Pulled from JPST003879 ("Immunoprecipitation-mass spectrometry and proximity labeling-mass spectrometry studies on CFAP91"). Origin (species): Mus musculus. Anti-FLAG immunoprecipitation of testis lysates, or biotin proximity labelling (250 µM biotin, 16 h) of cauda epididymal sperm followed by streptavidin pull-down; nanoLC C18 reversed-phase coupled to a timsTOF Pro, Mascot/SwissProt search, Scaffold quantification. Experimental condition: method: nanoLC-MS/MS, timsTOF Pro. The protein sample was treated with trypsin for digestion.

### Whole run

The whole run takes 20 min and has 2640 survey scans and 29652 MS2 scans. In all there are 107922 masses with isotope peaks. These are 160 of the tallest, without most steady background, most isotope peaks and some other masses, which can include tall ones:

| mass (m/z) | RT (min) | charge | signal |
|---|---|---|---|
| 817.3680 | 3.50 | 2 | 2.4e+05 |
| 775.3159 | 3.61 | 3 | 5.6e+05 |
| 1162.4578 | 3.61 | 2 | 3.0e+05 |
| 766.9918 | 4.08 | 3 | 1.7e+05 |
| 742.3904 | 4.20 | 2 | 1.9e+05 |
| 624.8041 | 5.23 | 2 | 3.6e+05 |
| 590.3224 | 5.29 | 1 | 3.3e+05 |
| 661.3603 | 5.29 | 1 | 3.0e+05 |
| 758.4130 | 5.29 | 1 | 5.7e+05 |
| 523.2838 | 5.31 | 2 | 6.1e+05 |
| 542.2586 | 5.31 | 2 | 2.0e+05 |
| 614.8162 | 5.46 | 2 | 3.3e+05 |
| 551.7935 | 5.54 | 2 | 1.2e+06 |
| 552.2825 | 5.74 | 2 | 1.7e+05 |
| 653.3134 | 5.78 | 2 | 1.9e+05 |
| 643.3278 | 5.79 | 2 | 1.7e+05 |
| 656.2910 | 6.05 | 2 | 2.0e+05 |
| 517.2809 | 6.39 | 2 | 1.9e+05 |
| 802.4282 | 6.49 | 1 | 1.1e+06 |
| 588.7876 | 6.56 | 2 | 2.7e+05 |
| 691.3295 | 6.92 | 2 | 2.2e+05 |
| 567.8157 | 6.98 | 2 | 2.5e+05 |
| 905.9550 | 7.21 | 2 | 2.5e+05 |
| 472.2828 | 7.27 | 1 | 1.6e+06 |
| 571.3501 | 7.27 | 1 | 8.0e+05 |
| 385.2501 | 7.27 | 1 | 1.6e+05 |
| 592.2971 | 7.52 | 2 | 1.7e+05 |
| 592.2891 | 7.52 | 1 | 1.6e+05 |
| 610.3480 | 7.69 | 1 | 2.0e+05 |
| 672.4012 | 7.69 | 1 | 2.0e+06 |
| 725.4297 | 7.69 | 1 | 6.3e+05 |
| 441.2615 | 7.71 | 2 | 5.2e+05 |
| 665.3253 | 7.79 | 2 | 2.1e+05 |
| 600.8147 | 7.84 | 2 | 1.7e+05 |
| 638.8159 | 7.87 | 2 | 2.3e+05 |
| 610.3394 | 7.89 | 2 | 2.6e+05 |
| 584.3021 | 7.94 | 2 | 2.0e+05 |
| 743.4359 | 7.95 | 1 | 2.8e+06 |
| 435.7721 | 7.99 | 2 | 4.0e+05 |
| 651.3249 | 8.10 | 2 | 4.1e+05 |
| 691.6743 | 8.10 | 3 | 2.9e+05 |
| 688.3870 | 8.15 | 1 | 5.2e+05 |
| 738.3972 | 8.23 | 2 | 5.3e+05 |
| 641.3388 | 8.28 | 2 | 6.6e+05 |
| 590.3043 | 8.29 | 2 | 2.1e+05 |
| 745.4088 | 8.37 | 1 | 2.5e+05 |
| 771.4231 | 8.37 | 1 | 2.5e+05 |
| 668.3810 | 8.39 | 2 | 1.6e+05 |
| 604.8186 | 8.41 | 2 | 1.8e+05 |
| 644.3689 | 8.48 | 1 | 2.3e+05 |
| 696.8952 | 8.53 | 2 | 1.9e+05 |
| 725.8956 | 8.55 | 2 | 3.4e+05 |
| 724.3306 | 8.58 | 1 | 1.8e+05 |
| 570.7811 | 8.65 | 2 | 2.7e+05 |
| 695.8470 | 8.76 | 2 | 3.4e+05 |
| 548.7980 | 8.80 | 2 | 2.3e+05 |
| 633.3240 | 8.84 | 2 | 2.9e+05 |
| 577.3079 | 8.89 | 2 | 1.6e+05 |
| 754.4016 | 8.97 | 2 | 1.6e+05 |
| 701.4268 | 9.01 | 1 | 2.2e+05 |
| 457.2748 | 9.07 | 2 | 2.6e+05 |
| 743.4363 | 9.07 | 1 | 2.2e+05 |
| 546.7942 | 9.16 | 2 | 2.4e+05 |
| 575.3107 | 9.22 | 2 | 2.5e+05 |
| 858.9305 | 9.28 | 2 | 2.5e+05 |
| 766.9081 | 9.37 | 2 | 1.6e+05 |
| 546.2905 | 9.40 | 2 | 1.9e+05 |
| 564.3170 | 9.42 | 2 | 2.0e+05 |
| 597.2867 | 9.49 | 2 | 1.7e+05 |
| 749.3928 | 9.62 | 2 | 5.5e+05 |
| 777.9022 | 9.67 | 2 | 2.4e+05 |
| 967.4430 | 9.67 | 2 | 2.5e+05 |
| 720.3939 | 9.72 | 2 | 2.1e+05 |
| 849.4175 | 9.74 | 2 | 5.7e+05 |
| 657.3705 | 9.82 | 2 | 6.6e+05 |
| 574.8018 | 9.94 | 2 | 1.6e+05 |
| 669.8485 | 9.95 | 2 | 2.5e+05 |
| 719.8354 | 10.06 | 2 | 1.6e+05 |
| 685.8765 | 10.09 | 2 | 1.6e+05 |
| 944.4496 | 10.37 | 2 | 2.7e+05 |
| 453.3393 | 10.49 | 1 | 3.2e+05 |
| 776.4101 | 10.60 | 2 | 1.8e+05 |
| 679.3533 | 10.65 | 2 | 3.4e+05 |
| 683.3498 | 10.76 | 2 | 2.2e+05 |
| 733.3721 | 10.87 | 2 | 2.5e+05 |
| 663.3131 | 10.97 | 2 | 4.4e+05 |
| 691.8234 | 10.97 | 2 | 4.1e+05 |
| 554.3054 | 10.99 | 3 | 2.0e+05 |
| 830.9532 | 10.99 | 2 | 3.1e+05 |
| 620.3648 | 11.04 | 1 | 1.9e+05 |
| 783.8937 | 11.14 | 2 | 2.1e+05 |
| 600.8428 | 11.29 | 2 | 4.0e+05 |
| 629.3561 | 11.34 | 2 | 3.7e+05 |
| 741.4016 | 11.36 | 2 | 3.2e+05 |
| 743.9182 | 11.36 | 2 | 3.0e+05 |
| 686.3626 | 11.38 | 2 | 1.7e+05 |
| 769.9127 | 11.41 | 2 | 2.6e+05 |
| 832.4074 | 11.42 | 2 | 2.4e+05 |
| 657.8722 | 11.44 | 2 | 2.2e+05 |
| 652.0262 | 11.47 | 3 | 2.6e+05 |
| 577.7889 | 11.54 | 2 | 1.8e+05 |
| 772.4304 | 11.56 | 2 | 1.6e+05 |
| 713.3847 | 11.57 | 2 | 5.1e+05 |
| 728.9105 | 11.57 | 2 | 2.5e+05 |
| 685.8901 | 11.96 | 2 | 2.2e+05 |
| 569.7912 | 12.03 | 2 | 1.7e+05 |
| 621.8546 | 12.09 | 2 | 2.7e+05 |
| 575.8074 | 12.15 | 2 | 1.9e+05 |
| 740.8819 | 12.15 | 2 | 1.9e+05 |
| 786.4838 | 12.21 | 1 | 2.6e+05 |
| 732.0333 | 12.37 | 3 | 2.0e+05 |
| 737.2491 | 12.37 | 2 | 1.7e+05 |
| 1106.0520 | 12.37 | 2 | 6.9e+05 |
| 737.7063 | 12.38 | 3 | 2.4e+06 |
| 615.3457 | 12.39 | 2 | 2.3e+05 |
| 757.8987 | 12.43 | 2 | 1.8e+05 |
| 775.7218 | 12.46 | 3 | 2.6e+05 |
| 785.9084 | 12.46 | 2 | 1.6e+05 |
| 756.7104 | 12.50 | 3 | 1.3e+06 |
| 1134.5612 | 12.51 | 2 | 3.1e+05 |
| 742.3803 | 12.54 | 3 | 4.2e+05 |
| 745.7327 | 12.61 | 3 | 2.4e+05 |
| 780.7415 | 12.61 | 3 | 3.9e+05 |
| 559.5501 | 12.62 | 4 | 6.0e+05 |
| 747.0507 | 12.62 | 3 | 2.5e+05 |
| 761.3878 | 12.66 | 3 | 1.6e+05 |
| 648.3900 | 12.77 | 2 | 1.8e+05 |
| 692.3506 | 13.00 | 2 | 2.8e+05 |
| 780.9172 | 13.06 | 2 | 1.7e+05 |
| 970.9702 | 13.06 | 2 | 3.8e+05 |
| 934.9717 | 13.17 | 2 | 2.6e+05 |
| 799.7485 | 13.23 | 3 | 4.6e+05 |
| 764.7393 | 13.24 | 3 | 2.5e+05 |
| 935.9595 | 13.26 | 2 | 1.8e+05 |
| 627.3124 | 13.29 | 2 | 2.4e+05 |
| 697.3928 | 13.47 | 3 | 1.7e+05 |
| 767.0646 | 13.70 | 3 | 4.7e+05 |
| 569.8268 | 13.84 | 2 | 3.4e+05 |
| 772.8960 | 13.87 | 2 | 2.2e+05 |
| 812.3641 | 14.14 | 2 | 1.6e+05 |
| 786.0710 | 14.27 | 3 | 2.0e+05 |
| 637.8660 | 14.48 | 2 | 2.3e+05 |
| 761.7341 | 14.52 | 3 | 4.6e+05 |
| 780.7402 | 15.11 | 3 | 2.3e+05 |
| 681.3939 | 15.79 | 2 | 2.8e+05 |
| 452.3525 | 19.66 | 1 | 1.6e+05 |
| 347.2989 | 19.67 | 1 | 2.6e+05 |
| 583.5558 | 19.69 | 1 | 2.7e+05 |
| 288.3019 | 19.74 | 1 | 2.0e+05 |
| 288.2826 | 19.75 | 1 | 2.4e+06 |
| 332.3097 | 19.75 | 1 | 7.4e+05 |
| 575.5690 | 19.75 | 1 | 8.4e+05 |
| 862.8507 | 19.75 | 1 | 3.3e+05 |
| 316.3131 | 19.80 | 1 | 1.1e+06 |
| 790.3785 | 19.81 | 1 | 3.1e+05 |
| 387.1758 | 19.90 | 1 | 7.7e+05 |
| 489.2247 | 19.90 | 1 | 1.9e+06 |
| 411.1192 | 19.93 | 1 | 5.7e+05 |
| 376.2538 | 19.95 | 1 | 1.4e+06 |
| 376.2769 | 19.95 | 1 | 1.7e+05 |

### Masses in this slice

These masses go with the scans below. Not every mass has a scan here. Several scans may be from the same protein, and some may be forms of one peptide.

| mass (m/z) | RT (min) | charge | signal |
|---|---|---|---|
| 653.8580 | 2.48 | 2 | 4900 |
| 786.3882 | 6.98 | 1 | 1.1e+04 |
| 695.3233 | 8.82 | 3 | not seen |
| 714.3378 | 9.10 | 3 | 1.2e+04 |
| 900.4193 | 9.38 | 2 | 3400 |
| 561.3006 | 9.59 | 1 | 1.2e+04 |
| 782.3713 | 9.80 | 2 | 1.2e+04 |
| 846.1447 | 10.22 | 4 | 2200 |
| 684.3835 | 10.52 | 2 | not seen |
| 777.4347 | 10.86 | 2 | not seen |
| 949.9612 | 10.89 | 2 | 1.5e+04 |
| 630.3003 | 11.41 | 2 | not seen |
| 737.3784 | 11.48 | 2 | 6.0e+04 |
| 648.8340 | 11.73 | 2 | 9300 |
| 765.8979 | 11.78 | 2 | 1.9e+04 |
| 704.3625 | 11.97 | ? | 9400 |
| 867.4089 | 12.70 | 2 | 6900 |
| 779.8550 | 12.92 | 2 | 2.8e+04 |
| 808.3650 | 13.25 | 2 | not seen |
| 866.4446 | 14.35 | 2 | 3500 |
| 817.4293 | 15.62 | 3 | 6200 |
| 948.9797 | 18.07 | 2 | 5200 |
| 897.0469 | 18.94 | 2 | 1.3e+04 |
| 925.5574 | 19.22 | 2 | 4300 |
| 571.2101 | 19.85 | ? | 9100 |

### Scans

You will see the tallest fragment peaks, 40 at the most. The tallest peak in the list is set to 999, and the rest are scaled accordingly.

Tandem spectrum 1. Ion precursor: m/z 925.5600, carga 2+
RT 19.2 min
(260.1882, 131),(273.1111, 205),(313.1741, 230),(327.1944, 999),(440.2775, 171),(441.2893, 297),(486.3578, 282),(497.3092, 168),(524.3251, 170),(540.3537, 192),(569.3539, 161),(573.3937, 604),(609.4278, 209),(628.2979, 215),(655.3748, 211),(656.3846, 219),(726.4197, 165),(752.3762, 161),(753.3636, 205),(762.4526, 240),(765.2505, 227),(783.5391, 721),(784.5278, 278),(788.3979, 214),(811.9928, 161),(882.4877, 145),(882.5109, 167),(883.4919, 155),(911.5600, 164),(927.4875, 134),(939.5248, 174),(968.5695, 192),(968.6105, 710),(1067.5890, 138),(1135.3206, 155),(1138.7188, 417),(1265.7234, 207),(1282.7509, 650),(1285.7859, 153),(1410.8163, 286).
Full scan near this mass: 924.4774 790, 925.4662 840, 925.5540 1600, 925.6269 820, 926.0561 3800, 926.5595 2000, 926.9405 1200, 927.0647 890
Leading candidate: [Carbamidomethyl]-VAVLGASGGIGQPLSLLLK
P(correct): 0.75
Competing matches: none found
From: Malate dehydrogenase, mitochondrial (Mdh2, P08249), if the peptide is right
Fragment ions: 486.3578 -> y4, 573.3937 -> y5 +S, 783.5391 -> y7 +PL, 968.6105 -> y9 +GQ, 1138.7188 -> y11 +GI, 1282.7509 -> y13 +SG, 1410.8163 -> y15 +GA, 762.4526 -> y16++ +L, 811.9928 -> y17++ +V, 497.3092 -> b5, 655.3748 -> b7 +AS, 882.5109 -> b10 +GGI, 939.5248 -> b11 +G, 1067.5890 -> b12 +Q, 1265.7234 -> y13-NH3

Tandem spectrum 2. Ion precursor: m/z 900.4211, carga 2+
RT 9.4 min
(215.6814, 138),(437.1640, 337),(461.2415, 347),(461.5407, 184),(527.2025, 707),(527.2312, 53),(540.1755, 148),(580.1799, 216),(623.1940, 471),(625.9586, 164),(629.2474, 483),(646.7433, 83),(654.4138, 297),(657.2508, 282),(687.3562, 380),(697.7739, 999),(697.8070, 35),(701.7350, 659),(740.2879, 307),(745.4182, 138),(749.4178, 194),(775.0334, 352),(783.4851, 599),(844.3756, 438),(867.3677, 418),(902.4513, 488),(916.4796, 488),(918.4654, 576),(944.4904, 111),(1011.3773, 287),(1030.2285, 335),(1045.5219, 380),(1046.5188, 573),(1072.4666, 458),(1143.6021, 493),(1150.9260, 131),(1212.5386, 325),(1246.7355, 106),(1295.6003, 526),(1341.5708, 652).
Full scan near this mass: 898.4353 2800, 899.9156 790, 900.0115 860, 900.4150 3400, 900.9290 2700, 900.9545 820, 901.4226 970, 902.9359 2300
Leading candidate: SGYGEYVQQTVQPGMR
P(correct): 0.90
Competing matches: none found
From: Cullin-9 (Cul9, Q80TT8)
Fragment ions: 687.3562 -> y6, 916.4796 -> y8 +QT, 1143.6021 -> y10 +VQ, 657.2508 -> b6, 1212.5386 -> b11, 867.3677 -> b8-NH3

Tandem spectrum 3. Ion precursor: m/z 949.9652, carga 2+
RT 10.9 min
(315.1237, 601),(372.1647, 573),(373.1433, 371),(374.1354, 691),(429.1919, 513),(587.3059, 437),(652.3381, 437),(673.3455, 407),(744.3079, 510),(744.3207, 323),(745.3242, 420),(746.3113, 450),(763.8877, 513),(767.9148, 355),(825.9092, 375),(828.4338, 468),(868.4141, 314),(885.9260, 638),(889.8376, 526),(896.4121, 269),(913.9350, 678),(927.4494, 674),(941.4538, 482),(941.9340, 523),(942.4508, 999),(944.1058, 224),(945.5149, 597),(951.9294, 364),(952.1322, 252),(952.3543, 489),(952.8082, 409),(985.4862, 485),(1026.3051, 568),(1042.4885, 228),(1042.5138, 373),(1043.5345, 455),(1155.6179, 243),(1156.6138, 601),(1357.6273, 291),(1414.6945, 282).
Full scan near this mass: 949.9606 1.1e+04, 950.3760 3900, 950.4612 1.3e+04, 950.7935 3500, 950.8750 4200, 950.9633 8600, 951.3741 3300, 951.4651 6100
Leading candidate: [Carbamidomethyl]-WEIEELKENQVPGDR
P(correct): 0.30
Competing matches: WE[Carbamidomethyl]IEELKENQVPGDR (prob. 0.05)
From: Calmegin (Clgn, P52194), if the peptide is right
Fragment ions (first sequence): 1042.5138 -> y9, 1155.6179 -> y10 +L, 763.8877 -> y13++ +IEE, 373.1433 -> b2 +[Carbamidomethyl]-WE, 744.3207 -> b5 +IEE, 985.4862 -> b7 +LK, 896.4121 -> y8-H2O, 941.4538 -> precursor-NH3++

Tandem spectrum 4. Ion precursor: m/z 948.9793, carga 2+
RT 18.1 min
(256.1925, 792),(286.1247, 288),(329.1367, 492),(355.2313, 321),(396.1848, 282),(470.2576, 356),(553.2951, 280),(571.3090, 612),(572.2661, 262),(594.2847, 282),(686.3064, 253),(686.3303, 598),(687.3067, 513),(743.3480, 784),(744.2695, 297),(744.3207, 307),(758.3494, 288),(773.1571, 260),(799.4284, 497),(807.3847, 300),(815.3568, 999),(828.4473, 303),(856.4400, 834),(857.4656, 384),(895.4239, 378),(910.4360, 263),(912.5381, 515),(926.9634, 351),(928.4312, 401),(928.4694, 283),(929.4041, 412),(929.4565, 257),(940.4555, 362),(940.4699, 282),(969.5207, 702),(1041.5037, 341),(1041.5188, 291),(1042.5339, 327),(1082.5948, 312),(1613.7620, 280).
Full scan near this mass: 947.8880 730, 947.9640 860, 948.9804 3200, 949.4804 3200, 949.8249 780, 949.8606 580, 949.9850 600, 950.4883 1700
Leading candidate: [Carbamidomethyl]-LLADTGDLILENFYDK
P(correct): 0.75
Competing matches: none found
From: Calmegin (Clgn, P52194), if the peptide is right
Fragment ions: 572.2661 -> y4, 686.3064 -> y5 +N, 815.3568 -> y6 +E, 928.4312 -> y7 +L, 1041.5188 -> y8 +I, 1613.7620 -> y14, 807.3847 -> y14++, 355.2313 -> b3 +[Carbamidomethyl]-LLA, 470.2576 -> b4 +D, 571.3090 -> b5 +T, 743.3480 -> b7 +GD, 856.4400 -> b8 +L, 969.5207 -> b9 +I, 1082.5948 -> b10 +L, 910.4360 -> y7-H2O, 553.2951 -> b5-H2O, 940.4699 -> precursor-NH3++

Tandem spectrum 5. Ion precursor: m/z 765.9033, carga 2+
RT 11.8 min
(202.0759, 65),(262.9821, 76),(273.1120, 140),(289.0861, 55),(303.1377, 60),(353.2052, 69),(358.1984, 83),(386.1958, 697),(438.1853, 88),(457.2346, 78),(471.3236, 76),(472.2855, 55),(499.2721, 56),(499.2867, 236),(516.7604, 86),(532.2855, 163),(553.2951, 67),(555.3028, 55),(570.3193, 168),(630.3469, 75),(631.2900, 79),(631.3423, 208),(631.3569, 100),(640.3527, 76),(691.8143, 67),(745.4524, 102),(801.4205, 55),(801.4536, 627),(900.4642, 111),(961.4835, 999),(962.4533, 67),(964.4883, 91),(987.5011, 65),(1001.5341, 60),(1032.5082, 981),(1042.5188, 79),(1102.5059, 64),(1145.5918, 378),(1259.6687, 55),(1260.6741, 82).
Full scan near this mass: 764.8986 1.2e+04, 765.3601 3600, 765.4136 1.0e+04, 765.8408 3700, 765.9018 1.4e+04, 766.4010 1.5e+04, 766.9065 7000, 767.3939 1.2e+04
Leading candidate: [Carbamidomethyl]-SGALLAC[Carbamidomethyl]GIVNSGVR
P(correct): 0.35
Competing matches: none found
From: 26S proteasome non-ATPase regulatory subunit 2 (Psmd2, Q8VDM4), if the peptide is right
Fragment ions: 532.2855 -> y5, 631.3569 -> y6 +V, 801.4536 -> y8 +GI, 961.4835 -> y9 +C[Carbamidomethyl], 1032.5082 -> y10 +A, 516.7604 -> y10++, 1145.5918 -> y11 +L, 386.1958 -> b4, 499.2867 -> b5 +L, 570.3193 -> b6 +A, 900.4642 -> b9 +C[Carbamidomethyl]GI

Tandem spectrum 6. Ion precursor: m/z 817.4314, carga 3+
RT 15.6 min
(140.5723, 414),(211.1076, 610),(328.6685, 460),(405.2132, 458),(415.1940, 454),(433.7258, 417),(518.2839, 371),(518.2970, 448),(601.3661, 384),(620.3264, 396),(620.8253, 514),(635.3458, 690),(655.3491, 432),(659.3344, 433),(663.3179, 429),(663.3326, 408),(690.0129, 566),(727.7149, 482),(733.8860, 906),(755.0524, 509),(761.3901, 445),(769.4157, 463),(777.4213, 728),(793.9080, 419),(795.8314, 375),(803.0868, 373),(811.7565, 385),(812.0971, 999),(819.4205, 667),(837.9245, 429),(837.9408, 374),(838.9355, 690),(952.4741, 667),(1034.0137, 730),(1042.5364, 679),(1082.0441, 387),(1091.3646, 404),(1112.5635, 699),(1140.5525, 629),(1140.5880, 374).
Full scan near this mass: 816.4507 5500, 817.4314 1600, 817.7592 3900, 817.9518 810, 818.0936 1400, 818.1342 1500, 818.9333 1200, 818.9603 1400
Leading candidate: [Carbamidomethyl]-LTLYDIAHTPGVAADLSHIETR
P(correct): 0.40
Competing matches: none found
From: Malate dehydrogenase, mitochondrial (Mdh2, P08249), if the peptide is right
Fragment ions: 405.2132 -> y3 +ETR, 518.2970 -> y4 +I, 655.3491 -> y5 +H, 1112.5635 -> y10, 733.8860 -> y14++, 837.9245 -> y16++ +AH, 1140.5880 -> y21++, 663.3326 -> b5, 620.3264 -> b11++, 952.4741 -> y8-H2O, 793.9080 -> y15-NH3++, 635.3458 -> a5, 811.7565 -> precursor-NH3+++, 620.8253 -> b11++ iso1, 812.0971 -> precursor-NH3+++ iso1

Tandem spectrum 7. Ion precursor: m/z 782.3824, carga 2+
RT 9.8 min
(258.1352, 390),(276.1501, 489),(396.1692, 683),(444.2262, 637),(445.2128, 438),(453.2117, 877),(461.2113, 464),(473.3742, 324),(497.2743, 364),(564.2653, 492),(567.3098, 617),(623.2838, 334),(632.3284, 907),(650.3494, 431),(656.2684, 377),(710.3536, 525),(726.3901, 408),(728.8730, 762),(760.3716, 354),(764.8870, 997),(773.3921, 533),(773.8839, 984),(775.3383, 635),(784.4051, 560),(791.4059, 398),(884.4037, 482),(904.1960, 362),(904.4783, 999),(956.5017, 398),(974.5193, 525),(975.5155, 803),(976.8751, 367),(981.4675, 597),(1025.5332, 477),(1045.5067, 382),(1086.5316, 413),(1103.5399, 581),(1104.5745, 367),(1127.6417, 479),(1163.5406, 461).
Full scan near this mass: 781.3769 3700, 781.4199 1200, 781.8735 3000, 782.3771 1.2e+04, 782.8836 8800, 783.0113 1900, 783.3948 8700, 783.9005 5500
Leading candidate: QQGFETLQQIDEK
P(correct): 0.90
Competing matches: none found
From: Protein WWC2 (Wwc2, Q6NXJ0)
Fragment ions: 276.1501 -> y2 +EK, 632.3284 -> y5 +QID, 760.3716 -> y6 +Q, 974.5193 -> y8 +TL, 1103.5399 -> y9 +E, 461.2113 -> b4, 956.5017 -> y8-H2O, 1086.5316 -> y9-NH3, 773.3921 -> precursor-H2O++, 773.8839 -> precursor-NH3++

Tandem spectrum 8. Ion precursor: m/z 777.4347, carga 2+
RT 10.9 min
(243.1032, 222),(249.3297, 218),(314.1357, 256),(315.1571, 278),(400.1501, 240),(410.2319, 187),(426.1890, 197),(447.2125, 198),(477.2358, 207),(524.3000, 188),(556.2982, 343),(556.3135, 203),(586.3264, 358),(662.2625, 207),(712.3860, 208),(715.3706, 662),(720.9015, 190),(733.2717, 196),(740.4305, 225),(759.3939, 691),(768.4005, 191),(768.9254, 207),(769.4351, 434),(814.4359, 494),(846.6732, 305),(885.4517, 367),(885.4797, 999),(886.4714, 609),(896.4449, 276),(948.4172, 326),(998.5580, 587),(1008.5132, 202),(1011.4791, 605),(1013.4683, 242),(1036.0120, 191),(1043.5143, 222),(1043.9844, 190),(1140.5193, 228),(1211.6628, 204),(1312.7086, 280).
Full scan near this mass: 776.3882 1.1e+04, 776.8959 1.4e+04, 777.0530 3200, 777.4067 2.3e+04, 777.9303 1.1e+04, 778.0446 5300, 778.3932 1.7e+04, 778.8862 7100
Leading candidate: IQTNVIAVESNPIR
P(correct): 0.99
Competing matches: none found
From: PAS domain containing repressor 1 (Pasd1, J9JI72)
Fragment ions: 586.3264 -> y5, 715.3706 -> y6 +E, 814.4359 -> y7 +V, 885.4797 -> y8 +A, 998.5580 -> y9 +I, 1211.6628 -> y11 +NV, 1312.7086 -> y12 +T, 720.9015 -> y13++ +Q, 556.3135 -> b5, 740.4305 -> b7 +IA, 712.3860 -> y13-NH3++, 768.9254 -> precursor-NH3++

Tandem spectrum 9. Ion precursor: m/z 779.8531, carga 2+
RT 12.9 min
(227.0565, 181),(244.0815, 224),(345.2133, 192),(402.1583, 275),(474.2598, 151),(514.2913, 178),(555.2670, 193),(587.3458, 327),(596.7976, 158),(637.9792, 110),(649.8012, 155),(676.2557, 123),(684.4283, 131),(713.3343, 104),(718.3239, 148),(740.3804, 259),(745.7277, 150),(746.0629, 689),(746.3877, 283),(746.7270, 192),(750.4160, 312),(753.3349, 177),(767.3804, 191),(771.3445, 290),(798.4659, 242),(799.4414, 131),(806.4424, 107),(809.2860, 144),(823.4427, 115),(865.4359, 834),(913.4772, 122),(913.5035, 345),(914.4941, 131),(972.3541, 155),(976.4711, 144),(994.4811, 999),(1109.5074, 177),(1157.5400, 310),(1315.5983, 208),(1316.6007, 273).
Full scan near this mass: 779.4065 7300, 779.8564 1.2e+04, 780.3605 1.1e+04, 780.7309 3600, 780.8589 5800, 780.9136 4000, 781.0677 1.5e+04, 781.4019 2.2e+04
Leading candidate: DQGTYEDYLEGLR
P(correct): 0.99
Competing matches: none found
From: Myosin light chain 6B (Myl6b, Q8CI43)
Fragment ions: 474.2598 -> y4, 587.3458 -> y5 +L, 750.4160 -> y6 +Y, 865.4359 -> y7 +D, 994.4811 -> y8 +E, 1157.5400 -> y9 +Y, 1315.5983 -> y11 +GT, 402.1583 -> b4, 809.2860 -> b7 +YED, 972.3541 -> b8 +Y, 976.4711 -> y8-H2O, 649.8012 -> y11-NH3++, 713.3343 -> y12-H2O++, 676.2557 -> b6-H2O, 771.3445 -> precursor-NH3++, 1316.6007 -> y11 iso1

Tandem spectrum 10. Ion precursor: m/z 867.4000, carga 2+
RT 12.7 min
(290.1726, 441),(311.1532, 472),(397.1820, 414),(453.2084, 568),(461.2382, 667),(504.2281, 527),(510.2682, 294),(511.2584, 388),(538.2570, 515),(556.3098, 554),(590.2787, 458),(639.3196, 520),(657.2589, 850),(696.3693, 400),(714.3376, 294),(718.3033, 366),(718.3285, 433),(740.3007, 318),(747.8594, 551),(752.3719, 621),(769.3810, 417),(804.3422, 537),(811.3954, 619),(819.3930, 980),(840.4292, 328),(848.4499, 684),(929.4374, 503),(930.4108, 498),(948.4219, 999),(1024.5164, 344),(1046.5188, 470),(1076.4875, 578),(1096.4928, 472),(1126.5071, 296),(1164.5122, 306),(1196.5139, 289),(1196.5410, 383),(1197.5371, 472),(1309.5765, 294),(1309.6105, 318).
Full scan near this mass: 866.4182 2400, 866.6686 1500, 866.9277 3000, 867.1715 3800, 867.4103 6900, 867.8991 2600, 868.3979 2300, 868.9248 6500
Leading candidate: GYGFITFETQEDAQK
P(correct): 0.99
Competing matches: none found
From: Protein boule-like (Boll, Q924M5)
Fragment ions: 461.2382 -> y4, 590.2787 -> y5 +E, 718.3285 -> y6 +Q, 819.3930 -> y7 +T, 948.4219 -> y8 +E, 1196.5410 -> y10 +TF, 1309.6105 -> y11 +I, 538.2570 -> b5, 639.3196 -> b6 +T, 930.4108 -> y8-H2O, 1126.5071 -> b10-H2O, 510.2682 -> a5, 1197.5371 -> y10 iso1

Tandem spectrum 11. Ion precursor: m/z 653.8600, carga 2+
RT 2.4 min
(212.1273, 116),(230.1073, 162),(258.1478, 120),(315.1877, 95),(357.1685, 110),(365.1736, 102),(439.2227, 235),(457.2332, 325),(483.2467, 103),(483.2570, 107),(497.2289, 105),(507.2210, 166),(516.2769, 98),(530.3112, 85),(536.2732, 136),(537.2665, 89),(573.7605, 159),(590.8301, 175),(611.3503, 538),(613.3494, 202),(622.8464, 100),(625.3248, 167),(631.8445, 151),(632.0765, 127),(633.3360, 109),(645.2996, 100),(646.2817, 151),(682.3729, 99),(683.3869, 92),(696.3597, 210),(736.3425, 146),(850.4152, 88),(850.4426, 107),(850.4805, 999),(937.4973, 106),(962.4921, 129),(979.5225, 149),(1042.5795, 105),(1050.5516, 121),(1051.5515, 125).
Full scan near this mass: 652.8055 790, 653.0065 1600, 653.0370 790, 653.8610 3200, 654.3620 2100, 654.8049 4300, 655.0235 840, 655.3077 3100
Leading candidate: [Carbamidomethyl]-AKAEPAAPQAPAK
P(correct): 0.35
Competing matches: none found
From: Myosin light chain 6B (Myl6b, Q8CI43), if the peptide is right
Fragment ions: 611.3503 -> y6, 682.3729 -> y7 +A, 850.4805 -> y9 +PA, 979.5225 -> y10 +E, 1050.5516 -> y11 +A, 457.2332 -> b4, 625.3248 -> b6 +PA, 696.3597 -> b7 +A, 962.4921 -> y10-NH3, 439.2227 -> b4-H2O, 536.2732 -> b5-H2O, 537.2665 -> b5-NH3, 1051.5515 -> y11 iso1

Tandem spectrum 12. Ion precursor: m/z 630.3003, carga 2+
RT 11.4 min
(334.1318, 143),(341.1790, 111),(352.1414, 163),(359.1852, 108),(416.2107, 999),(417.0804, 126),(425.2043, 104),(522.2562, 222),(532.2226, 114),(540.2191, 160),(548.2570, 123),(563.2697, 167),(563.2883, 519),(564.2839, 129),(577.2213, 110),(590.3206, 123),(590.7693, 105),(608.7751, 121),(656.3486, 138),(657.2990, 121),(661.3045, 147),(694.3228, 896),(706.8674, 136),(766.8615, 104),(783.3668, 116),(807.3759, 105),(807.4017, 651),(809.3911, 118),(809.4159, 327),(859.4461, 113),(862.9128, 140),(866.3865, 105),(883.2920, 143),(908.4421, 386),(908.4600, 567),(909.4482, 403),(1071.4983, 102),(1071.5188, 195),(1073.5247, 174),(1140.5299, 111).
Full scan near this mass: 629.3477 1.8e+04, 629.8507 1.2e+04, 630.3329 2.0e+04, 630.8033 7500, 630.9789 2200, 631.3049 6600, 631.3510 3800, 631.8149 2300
Leading candidate: TSYTIMFGPDK
P(correct): 0.99
Competing matches: none found
From: Calmegin (Clgn, P52194)
Fragment ions: 416.2107 -> y4, 563.2883 -> y5 +F, 694.3228 -> y6 +M, 807.4017 -> y7 +I, 908.4600 -> y8 +T, 1071.5188 -> y9 +Y, 341.1790 -> y3-H2O, 1140.5299 -> y10-H2O

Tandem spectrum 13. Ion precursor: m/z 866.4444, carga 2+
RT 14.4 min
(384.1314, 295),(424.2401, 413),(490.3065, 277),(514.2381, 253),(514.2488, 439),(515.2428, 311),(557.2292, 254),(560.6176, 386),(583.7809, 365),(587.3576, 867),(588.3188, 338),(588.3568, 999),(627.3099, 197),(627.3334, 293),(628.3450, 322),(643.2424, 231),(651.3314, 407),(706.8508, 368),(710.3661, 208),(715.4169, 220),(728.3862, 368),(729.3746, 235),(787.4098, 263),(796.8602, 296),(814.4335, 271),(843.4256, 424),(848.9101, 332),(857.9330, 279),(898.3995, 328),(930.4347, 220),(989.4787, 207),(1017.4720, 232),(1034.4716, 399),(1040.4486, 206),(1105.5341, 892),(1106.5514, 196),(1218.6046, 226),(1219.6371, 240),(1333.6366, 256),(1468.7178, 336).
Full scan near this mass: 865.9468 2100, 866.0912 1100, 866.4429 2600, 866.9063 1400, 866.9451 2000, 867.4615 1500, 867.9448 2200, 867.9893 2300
Leading candidate: [Carbamidomethyl]-LDLDLTSDSQPPVFK
P(correct): 0.70
Competing matches: none found
From: Transcription intermediary factor 1-beta (Trim28, Q62318), if the peptide is right
Fragment ions: 490.3065 -> y4, 587.3576 -> y5 +P, 715.4169 -> y6 +Q, 1105.5341 -> y10, 514.2488 -> b4, 627.3334 -> b5 +L, 728.3862 -> b6 +T, 930.4347 -> b8 +SD, 1017.4720 -> b9 +S, 710.3661 -> b6-H2O, 989.4787 -> a9, 857.9330 -> precursor-NH3++

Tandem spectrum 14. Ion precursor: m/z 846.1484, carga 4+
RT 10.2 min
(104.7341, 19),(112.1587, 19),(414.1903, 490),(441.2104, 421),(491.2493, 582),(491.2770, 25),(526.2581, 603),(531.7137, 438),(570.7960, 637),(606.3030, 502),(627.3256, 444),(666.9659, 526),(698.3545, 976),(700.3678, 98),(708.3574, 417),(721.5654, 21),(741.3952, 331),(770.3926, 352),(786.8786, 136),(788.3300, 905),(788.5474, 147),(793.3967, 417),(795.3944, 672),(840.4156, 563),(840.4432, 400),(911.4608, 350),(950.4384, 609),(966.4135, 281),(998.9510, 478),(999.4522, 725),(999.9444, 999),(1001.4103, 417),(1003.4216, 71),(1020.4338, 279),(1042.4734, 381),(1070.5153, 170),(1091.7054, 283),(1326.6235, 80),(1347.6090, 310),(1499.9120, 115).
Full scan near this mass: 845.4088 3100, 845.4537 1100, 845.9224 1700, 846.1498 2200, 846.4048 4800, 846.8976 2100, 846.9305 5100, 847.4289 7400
Leading candidate: [Carbamidomethyl]-RPAASSAAAASAAASSPAGGGGEAQELLEHC[Carbamidomethyl]GVC[Carbamidomethyl]R
P(correct): 0.35
Competing matches: none found
From: Transcription intermediary factor 1-beta (Trim28, Q62318), if the peptide is right
Fragment ions: 491.2493 -> y4, 788.3300 -> y6 +HC[Carbamidomethyl], 950.4384 -> y18++, 998.9510 -> y19++ +P, 1042.4734 -> y20++ +S, 627.3256 -> b6, 698.3545 -> b7 +A, 840.4432 -> b9 +AA, 911.4608 -> b10 +A, 570.7960 -> b13++ +SAA, 606.3030 -> b14++ +A, 526.2581 -> b12-H2O++, 999.4522 -> y19++ iso1

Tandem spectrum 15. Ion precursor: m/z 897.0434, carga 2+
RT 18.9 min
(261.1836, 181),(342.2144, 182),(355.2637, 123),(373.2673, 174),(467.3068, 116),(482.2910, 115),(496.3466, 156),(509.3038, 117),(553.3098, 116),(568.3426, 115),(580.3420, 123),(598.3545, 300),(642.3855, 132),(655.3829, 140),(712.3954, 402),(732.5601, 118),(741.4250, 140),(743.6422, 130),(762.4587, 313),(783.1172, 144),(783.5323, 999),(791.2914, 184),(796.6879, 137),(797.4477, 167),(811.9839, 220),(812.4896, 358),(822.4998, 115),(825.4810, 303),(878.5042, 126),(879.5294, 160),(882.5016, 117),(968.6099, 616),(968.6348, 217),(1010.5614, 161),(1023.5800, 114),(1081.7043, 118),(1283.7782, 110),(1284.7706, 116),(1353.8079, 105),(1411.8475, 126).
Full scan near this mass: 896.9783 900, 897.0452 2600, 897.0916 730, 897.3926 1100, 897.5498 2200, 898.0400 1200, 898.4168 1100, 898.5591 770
Leading candidate: VAVLGASGGIGQPLSLLLK
P(correct): 0.98
Competing matches: none found
From: Malate dehydrogenase, mitochondrial (Mdh2, P08249)
Fragment ions: 783.5323 -> y7, 968.6099 -> y9 +GQ, 1081.7043 -> y10 +I, 1353.8079 -> y14, 762.4587 -> y16++ +LG, 598.3545 -> b7, 712.3954 -> b9 +GG, 825.4810 -> b10 +I, 882.5016 -> b11 +G, 1010.5614 -> b12 +Q, 580.3420 -> b7-H2O

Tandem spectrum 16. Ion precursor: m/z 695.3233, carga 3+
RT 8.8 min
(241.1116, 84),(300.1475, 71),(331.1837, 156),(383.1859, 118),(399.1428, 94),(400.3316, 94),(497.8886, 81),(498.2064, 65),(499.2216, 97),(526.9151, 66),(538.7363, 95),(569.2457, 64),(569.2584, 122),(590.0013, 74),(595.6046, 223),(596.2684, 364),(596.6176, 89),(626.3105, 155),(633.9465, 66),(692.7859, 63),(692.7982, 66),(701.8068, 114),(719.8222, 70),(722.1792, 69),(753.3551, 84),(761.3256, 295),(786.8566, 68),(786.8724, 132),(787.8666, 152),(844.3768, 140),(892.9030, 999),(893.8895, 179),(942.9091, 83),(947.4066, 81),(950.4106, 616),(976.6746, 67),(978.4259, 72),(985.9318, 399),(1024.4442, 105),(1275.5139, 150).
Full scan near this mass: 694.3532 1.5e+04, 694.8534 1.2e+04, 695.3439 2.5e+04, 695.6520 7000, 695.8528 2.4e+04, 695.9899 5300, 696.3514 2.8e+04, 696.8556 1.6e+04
Leading candidate: IADPDAVKPDDWDEDAPSK
P(correct): 0.99
Competing matches: none found
From: Calnexin (Canx, P35564)
Fragment ions: 761.3256 -> y7, 947.4066 -> y8 +W, 701.8068 -> y12++, 786.8566 -> y14++ +AV, 844.3768 -> y15++ +D, 892.9030 -> y16++ +P, 595.6046 -> y16+++, 950.4106 -> y17++ +D, 633.9465 -> y17+++, 985.9318 -> y18++ +A, 719.8222 -> b13++, 692.7982 -> y12-H2O++

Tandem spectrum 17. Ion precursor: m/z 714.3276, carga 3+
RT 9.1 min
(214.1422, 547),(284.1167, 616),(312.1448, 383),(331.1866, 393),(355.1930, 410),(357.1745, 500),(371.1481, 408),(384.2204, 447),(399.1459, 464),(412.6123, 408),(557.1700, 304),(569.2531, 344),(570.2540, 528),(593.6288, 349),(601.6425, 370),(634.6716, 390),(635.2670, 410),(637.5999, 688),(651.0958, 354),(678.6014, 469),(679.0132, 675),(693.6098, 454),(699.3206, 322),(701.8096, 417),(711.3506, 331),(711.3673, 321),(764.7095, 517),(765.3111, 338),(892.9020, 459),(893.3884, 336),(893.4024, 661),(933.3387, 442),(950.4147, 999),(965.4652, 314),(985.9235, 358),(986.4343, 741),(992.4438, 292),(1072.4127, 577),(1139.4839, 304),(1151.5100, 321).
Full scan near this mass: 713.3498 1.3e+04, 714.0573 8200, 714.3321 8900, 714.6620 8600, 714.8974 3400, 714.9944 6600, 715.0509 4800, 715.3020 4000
Leading candidate: [Carbamidomethyl]-IADPDAVKPDDWDEDAPSK
P(correct): 0.40
Competing matches: none found
From: Calnexin (Canx, P35564), if the peptide is right
Fragment ions: 701.8096 -> y12++, 892.9020 -> y16++, 950.4147 -> y17++ +D, 985.9235 -> y18++ +A, 357.1745 -> b3 +[Carbamidomethyl]-IAD, 569.2531 -> b5 +PD, 384.2204 -> y4-H2O, 893.4024 -> y16++ iso1

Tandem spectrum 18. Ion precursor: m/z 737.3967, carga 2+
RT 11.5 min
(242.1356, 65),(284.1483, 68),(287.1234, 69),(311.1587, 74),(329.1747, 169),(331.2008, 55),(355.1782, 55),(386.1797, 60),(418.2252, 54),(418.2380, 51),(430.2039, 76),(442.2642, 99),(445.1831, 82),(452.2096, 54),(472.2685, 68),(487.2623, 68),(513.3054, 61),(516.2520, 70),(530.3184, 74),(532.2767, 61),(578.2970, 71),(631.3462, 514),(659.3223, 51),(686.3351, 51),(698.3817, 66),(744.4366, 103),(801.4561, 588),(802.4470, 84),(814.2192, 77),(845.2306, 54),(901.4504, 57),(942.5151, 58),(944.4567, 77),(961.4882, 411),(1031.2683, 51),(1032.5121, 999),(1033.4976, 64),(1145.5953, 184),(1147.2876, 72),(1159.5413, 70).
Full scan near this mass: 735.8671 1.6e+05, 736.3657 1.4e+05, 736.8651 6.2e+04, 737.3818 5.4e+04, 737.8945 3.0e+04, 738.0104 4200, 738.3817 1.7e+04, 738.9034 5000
Leading candidate: SGALLAC[Carbamidomethyl]GIVNSGVR
P(correct): 0.99
Competing matches: none found
From: 26S proteasome non-ATPase regulatory subunit 2 (Psmd2, Q8VDM4)
Fragment ions: 418.2380 -> y4, 532.2767 -> y5 +N, 631.3462 -> y6 +V, 744.4366 -> y7 +I, 801.4561 -> y8 +G, 961.4882 -> y9 +C[Carbamidomethyl], 1032.5121 -> y10 +A, 1145.5953 -> y11 +L, 442.2642 -> b5, 513.3054 -> b6 +A, 942.5151 -> b10, 944.4567 -> y9-NH3

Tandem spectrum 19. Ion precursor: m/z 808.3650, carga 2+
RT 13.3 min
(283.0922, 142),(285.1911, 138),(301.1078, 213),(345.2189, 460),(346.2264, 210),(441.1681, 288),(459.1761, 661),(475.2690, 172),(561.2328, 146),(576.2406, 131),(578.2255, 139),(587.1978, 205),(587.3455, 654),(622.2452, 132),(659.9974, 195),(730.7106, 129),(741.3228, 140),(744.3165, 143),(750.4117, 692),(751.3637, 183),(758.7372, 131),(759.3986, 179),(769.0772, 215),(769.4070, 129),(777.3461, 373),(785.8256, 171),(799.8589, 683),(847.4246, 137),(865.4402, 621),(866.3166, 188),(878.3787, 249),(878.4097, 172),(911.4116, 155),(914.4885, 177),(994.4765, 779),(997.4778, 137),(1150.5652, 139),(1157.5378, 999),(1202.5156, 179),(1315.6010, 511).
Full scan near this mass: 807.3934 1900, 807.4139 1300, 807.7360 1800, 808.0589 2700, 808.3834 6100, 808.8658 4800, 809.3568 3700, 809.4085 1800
Compared with scan 9, the neutral mass is about 57.02 Da heavier. The peaks in common include that scan's y5, y6, y7, y8, y9 and y11. Moved by the same mass: that scan's b4 to 459.1761, b7 to 866.3166.
Leading candidate: [Carbamidomethyl]-DQGTYEDYLEGLR
P(correct): 0.65
Competing matches: D[Carbamidomethyl]QGTYEDYLEGLR (prob. 0.05)
From: Myosin light chain 6B (Myl6b, Q8CI43), if the peptide is right
Fragment ions (first sequence): 345.2189 -> y3 +GLR, 587.3455 -> y5 +LE, 750.4117 -> y6 +Y, 865.4402 -> y7 +D, 994.4765 -> y8 +E, 1157.5378 -> y9 +Y, 1315.6010 -> y11 +GT, 301.1078 -> b2 +[Carbamidomethyl]-DQ, 459.1761 -> b4 +GT, 622.2452 -> b5 +Y, 866.3166 -> b7 +ED, 847.4246 -> y7-H2O, 441.1681 -> b4-H2O, 799.8589 -> precursor-NH3++

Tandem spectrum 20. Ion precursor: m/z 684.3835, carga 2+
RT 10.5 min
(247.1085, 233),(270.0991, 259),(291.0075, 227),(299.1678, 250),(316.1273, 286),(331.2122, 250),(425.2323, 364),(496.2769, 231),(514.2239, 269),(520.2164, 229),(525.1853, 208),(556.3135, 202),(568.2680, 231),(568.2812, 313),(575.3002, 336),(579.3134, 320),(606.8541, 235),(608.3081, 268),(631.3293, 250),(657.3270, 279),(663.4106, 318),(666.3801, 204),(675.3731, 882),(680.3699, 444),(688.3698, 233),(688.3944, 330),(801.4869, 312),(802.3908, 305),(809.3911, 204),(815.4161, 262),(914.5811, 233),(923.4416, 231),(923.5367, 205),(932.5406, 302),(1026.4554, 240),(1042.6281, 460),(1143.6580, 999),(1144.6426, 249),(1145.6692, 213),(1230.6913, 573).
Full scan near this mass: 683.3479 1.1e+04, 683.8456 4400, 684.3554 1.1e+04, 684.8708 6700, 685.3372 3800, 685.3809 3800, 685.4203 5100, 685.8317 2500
Leading candidate: HSTQLLLASELR
P(correct): 0.99
Competing matches: none found
From: Cullin-9 (Cul9, Q80TT8)
Fragment ions: 688.3944 -> y6, 801.4869 -> y7 +L, 914.5811 -> y8 +L, 1042.6281 -> y9 +Q, 1143.6580 -> y10 +T, 1230.6913 -> y11 +S, 680.3699 -> b6, 606.8541 -> y11-H2O++, 675.3731 -> precursor-H2O++

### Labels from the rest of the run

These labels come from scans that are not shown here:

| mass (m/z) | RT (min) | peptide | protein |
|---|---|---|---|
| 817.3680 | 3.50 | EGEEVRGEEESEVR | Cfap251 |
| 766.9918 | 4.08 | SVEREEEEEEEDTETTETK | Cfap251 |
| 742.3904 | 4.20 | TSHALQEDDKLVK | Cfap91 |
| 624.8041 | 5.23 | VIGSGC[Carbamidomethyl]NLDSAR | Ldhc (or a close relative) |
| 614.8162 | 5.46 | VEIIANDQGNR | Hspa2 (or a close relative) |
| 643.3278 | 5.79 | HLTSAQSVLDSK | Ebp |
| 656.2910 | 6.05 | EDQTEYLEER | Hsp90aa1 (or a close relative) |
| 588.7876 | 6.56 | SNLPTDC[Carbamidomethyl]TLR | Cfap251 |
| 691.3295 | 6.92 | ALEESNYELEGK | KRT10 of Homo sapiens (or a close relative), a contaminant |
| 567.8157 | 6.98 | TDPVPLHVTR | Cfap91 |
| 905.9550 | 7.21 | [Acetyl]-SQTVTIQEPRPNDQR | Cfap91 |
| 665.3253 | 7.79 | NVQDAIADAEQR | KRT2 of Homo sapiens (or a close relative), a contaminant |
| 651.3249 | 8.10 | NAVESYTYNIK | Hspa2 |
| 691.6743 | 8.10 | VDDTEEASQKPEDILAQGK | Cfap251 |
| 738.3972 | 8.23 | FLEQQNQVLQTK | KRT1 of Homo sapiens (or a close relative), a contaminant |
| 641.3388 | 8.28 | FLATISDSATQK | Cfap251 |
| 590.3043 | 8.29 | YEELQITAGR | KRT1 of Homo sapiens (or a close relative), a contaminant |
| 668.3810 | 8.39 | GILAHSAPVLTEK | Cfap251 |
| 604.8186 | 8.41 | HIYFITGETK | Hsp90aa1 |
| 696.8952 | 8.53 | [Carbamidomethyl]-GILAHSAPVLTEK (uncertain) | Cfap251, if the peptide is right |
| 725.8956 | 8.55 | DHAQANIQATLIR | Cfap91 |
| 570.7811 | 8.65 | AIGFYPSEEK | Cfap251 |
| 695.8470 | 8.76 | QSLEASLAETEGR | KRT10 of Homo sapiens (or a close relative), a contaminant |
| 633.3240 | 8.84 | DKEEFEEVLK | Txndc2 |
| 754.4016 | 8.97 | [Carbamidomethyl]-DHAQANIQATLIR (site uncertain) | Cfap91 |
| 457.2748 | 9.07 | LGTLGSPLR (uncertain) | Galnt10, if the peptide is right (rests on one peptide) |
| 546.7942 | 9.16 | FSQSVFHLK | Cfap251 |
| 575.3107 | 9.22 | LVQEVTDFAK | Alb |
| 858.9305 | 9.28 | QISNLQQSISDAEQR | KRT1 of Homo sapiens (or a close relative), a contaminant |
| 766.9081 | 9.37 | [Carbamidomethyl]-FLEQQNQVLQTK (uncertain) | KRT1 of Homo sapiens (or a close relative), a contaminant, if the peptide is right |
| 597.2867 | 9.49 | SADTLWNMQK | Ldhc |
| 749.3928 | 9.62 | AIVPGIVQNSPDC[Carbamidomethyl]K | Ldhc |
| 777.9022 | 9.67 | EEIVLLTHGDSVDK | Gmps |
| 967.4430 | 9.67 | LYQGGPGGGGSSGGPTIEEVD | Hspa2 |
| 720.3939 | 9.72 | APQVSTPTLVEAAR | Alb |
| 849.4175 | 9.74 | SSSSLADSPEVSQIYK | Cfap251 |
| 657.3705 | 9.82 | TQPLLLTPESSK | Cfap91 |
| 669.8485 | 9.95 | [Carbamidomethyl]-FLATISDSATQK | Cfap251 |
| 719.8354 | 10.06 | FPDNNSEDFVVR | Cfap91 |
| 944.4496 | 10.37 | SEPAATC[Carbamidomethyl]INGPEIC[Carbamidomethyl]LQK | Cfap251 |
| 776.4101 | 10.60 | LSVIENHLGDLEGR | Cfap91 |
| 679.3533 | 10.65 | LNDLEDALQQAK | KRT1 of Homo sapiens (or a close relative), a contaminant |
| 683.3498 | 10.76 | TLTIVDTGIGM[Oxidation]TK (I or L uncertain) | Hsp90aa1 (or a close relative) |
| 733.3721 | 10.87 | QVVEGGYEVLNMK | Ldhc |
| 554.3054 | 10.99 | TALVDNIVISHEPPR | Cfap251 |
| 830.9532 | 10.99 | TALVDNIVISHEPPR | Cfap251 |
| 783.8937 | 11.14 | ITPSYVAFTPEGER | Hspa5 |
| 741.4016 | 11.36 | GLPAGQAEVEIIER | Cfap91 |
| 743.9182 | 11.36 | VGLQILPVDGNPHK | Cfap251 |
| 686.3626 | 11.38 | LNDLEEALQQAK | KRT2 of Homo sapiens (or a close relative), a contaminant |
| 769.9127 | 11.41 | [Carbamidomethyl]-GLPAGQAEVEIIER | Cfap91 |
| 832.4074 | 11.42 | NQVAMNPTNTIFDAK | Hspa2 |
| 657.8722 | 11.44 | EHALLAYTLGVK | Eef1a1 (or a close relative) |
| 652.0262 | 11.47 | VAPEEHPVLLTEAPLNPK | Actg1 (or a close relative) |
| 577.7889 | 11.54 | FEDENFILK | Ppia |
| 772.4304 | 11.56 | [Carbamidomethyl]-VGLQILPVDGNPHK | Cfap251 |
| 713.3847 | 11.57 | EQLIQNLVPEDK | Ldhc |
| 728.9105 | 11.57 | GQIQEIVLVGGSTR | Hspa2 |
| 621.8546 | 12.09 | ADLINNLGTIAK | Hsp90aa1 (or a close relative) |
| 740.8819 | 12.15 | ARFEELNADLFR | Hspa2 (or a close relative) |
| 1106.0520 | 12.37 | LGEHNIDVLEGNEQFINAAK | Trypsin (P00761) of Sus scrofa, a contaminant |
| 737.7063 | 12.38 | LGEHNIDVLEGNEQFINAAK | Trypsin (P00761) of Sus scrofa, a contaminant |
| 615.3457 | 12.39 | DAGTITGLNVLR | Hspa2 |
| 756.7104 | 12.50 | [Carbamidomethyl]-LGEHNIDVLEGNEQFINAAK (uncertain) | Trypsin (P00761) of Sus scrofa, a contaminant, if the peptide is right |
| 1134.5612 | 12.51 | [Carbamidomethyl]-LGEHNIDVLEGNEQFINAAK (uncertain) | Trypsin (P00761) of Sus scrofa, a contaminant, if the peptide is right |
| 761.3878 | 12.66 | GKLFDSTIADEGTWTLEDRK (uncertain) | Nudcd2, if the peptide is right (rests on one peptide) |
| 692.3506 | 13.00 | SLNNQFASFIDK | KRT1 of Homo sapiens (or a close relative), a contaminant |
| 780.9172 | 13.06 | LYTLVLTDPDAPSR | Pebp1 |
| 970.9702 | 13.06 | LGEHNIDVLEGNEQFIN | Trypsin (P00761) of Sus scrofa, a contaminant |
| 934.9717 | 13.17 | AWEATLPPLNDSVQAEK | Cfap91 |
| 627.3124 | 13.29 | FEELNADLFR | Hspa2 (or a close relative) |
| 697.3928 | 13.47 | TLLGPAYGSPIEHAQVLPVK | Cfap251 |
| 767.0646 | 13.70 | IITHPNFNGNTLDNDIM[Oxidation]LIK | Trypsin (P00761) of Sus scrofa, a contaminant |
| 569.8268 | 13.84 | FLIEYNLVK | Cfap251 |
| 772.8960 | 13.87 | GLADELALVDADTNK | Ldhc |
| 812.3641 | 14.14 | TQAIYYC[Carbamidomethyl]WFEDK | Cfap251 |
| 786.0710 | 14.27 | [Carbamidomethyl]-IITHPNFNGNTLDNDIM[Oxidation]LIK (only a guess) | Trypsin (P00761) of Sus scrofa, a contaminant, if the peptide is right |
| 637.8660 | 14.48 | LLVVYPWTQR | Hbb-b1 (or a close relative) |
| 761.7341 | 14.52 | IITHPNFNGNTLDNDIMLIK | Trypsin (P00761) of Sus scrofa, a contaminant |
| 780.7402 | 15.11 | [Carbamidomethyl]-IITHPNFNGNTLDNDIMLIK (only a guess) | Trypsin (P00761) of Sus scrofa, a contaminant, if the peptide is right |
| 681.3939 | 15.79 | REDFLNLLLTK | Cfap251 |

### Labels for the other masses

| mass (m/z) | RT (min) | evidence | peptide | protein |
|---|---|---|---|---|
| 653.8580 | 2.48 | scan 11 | [Carbamidomethyl]-AKAEPAAPQAPAK (only a guess) | Myl6b, if the peptide is right |
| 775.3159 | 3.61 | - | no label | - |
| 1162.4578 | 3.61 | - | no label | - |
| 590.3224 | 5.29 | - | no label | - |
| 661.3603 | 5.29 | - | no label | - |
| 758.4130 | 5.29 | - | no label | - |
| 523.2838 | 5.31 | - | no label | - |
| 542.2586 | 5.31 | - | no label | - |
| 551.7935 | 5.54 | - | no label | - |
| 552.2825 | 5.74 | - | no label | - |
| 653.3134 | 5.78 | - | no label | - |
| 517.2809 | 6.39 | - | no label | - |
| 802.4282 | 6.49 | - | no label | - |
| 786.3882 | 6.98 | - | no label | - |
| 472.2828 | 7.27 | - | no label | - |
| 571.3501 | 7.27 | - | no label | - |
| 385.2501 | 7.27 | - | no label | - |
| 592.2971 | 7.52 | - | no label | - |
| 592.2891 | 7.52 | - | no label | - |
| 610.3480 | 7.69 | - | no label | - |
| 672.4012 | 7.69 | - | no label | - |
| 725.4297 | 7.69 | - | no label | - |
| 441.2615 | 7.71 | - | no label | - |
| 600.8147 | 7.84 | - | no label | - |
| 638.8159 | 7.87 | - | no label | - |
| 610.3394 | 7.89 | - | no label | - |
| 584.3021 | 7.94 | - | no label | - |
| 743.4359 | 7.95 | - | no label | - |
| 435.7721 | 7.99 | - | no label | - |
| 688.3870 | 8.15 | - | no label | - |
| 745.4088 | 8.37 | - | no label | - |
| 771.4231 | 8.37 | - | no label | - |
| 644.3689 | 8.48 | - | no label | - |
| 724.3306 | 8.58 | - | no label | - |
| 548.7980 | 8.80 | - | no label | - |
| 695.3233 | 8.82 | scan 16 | IADPDAVKPDDWDEDAPSK | Canx |
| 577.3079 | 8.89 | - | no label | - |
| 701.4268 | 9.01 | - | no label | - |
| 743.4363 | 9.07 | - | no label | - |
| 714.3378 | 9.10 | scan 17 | [Carbamidomethyl]-IADPDAVKPDDWDEDAPSK (only a guess) | Canx, if the peptide is right |
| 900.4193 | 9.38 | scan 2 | SGYGEYVQQTVQPGMR | Cul9 |
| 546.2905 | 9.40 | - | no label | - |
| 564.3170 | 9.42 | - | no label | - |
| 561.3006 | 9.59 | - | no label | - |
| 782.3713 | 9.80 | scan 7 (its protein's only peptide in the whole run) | QQGFETLQQIDEK | Wwc2 (rests on one peptide) |
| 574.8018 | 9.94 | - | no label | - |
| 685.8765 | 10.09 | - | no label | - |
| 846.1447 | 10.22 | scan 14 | [Carbamidomethyl]-RPAASSAAAASAAASSPAGGGGEAQELLEHC[Carbamidomethyl]GVC[Carbamidomethyl]R (only a guess) | Trim28, if the peptide is right |
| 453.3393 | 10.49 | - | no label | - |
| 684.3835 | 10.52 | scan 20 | HSTQLLLASELR | Cul9 |
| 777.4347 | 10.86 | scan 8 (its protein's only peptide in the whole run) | IQTNVIAVESNPIR | Pasd1 (rests on one peptide) |
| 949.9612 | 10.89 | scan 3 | [Carbamidomethyl]-WEIEELKENQVPGDR (only a guess) | Clgn, if the peptide is right |
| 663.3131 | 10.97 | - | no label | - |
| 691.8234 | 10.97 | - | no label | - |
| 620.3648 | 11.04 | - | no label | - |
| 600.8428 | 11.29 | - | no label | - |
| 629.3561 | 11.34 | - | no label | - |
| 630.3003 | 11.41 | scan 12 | TSYTIMFGPDK | Clgn |
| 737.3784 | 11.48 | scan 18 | SGALLAC[Carbamidomethyl]GIVNSGVR | Psmd2 |
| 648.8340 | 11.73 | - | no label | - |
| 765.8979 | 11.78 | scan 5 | [Carbamidomethyl]-SGALLAC[Carbamidomethyl]GIVNSGVR (only a guess) | Psmd2, if the peptide is right |
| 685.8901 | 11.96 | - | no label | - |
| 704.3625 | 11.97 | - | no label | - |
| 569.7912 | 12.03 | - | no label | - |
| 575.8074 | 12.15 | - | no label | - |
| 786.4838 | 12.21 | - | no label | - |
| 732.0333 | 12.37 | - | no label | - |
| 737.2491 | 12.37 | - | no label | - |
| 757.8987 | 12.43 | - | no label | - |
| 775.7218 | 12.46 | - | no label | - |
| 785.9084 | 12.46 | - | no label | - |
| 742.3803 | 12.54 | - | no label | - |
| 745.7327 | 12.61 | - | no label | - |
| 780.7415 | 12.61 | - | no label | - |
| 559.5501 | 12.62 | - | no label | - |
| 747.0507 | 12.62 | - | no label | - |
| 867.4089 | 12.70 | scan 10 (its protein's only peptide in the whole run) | GYGFITFETQEDAQK | Boll (rests on one peptide) |
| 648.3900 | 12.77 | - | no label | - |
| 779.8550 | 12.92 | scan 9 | DQGTYEDYLEGLR | Myl6b |
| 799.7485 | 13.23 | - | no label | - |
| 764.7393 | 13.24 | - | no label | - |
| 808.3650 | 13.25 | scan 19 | [Carbamidomethyl]-DQGTYEDYLEGLR (uncertain) | Myl6b, if the peptide is right |
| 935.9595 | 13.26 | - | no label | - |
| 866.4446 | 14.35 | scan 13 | [Carbamidomethyl]-LDLDLTSDSQPPVFK (uncertain) | Trim28, if the peptide is right |
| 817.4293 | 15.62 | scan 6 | [Carbamidomethyl]-LTLYDIAHTPGVAADLSHIETR (only a guess) | Mdh2, if the peptide is right |
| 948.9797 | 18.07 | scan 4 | [Carbamidomethyl]-LLADTGDLILENFYDK (uncertain) | Clgn, if the peptide is right |
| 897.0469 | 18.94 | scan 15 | VAVLGASGGIGQPLSLLLK | Mdh2 |
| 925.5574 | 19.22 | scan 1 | [Carbamidomethyl]-VAVLGASGGIGQPLSLLLK (uncertain) | Mdh2, if the peptide is right |
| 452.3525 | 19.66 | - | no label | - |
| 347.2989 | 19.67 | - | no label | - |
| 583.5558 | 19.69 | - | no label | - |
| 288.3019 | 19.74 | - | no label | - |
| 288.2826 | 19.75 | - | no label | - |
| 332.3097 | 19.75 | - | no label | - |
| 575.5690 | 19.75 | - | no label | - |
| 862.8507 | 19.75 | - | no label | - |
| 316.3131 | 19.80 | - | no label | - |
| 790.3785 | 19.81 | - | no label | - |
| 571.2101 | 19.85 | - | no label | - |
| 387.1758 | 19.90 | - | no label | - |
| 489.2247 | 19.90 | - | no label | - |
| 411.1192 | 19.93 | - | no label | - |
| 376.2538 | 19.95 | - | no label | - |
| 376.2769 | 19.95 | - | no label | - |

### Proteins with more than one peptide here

- Scans 2 and 20: 2 peptides of Cullin-9 (Cul9, Q80TT8). These scans cover residues 374-389 and 1093-1104 of its 2530 residues.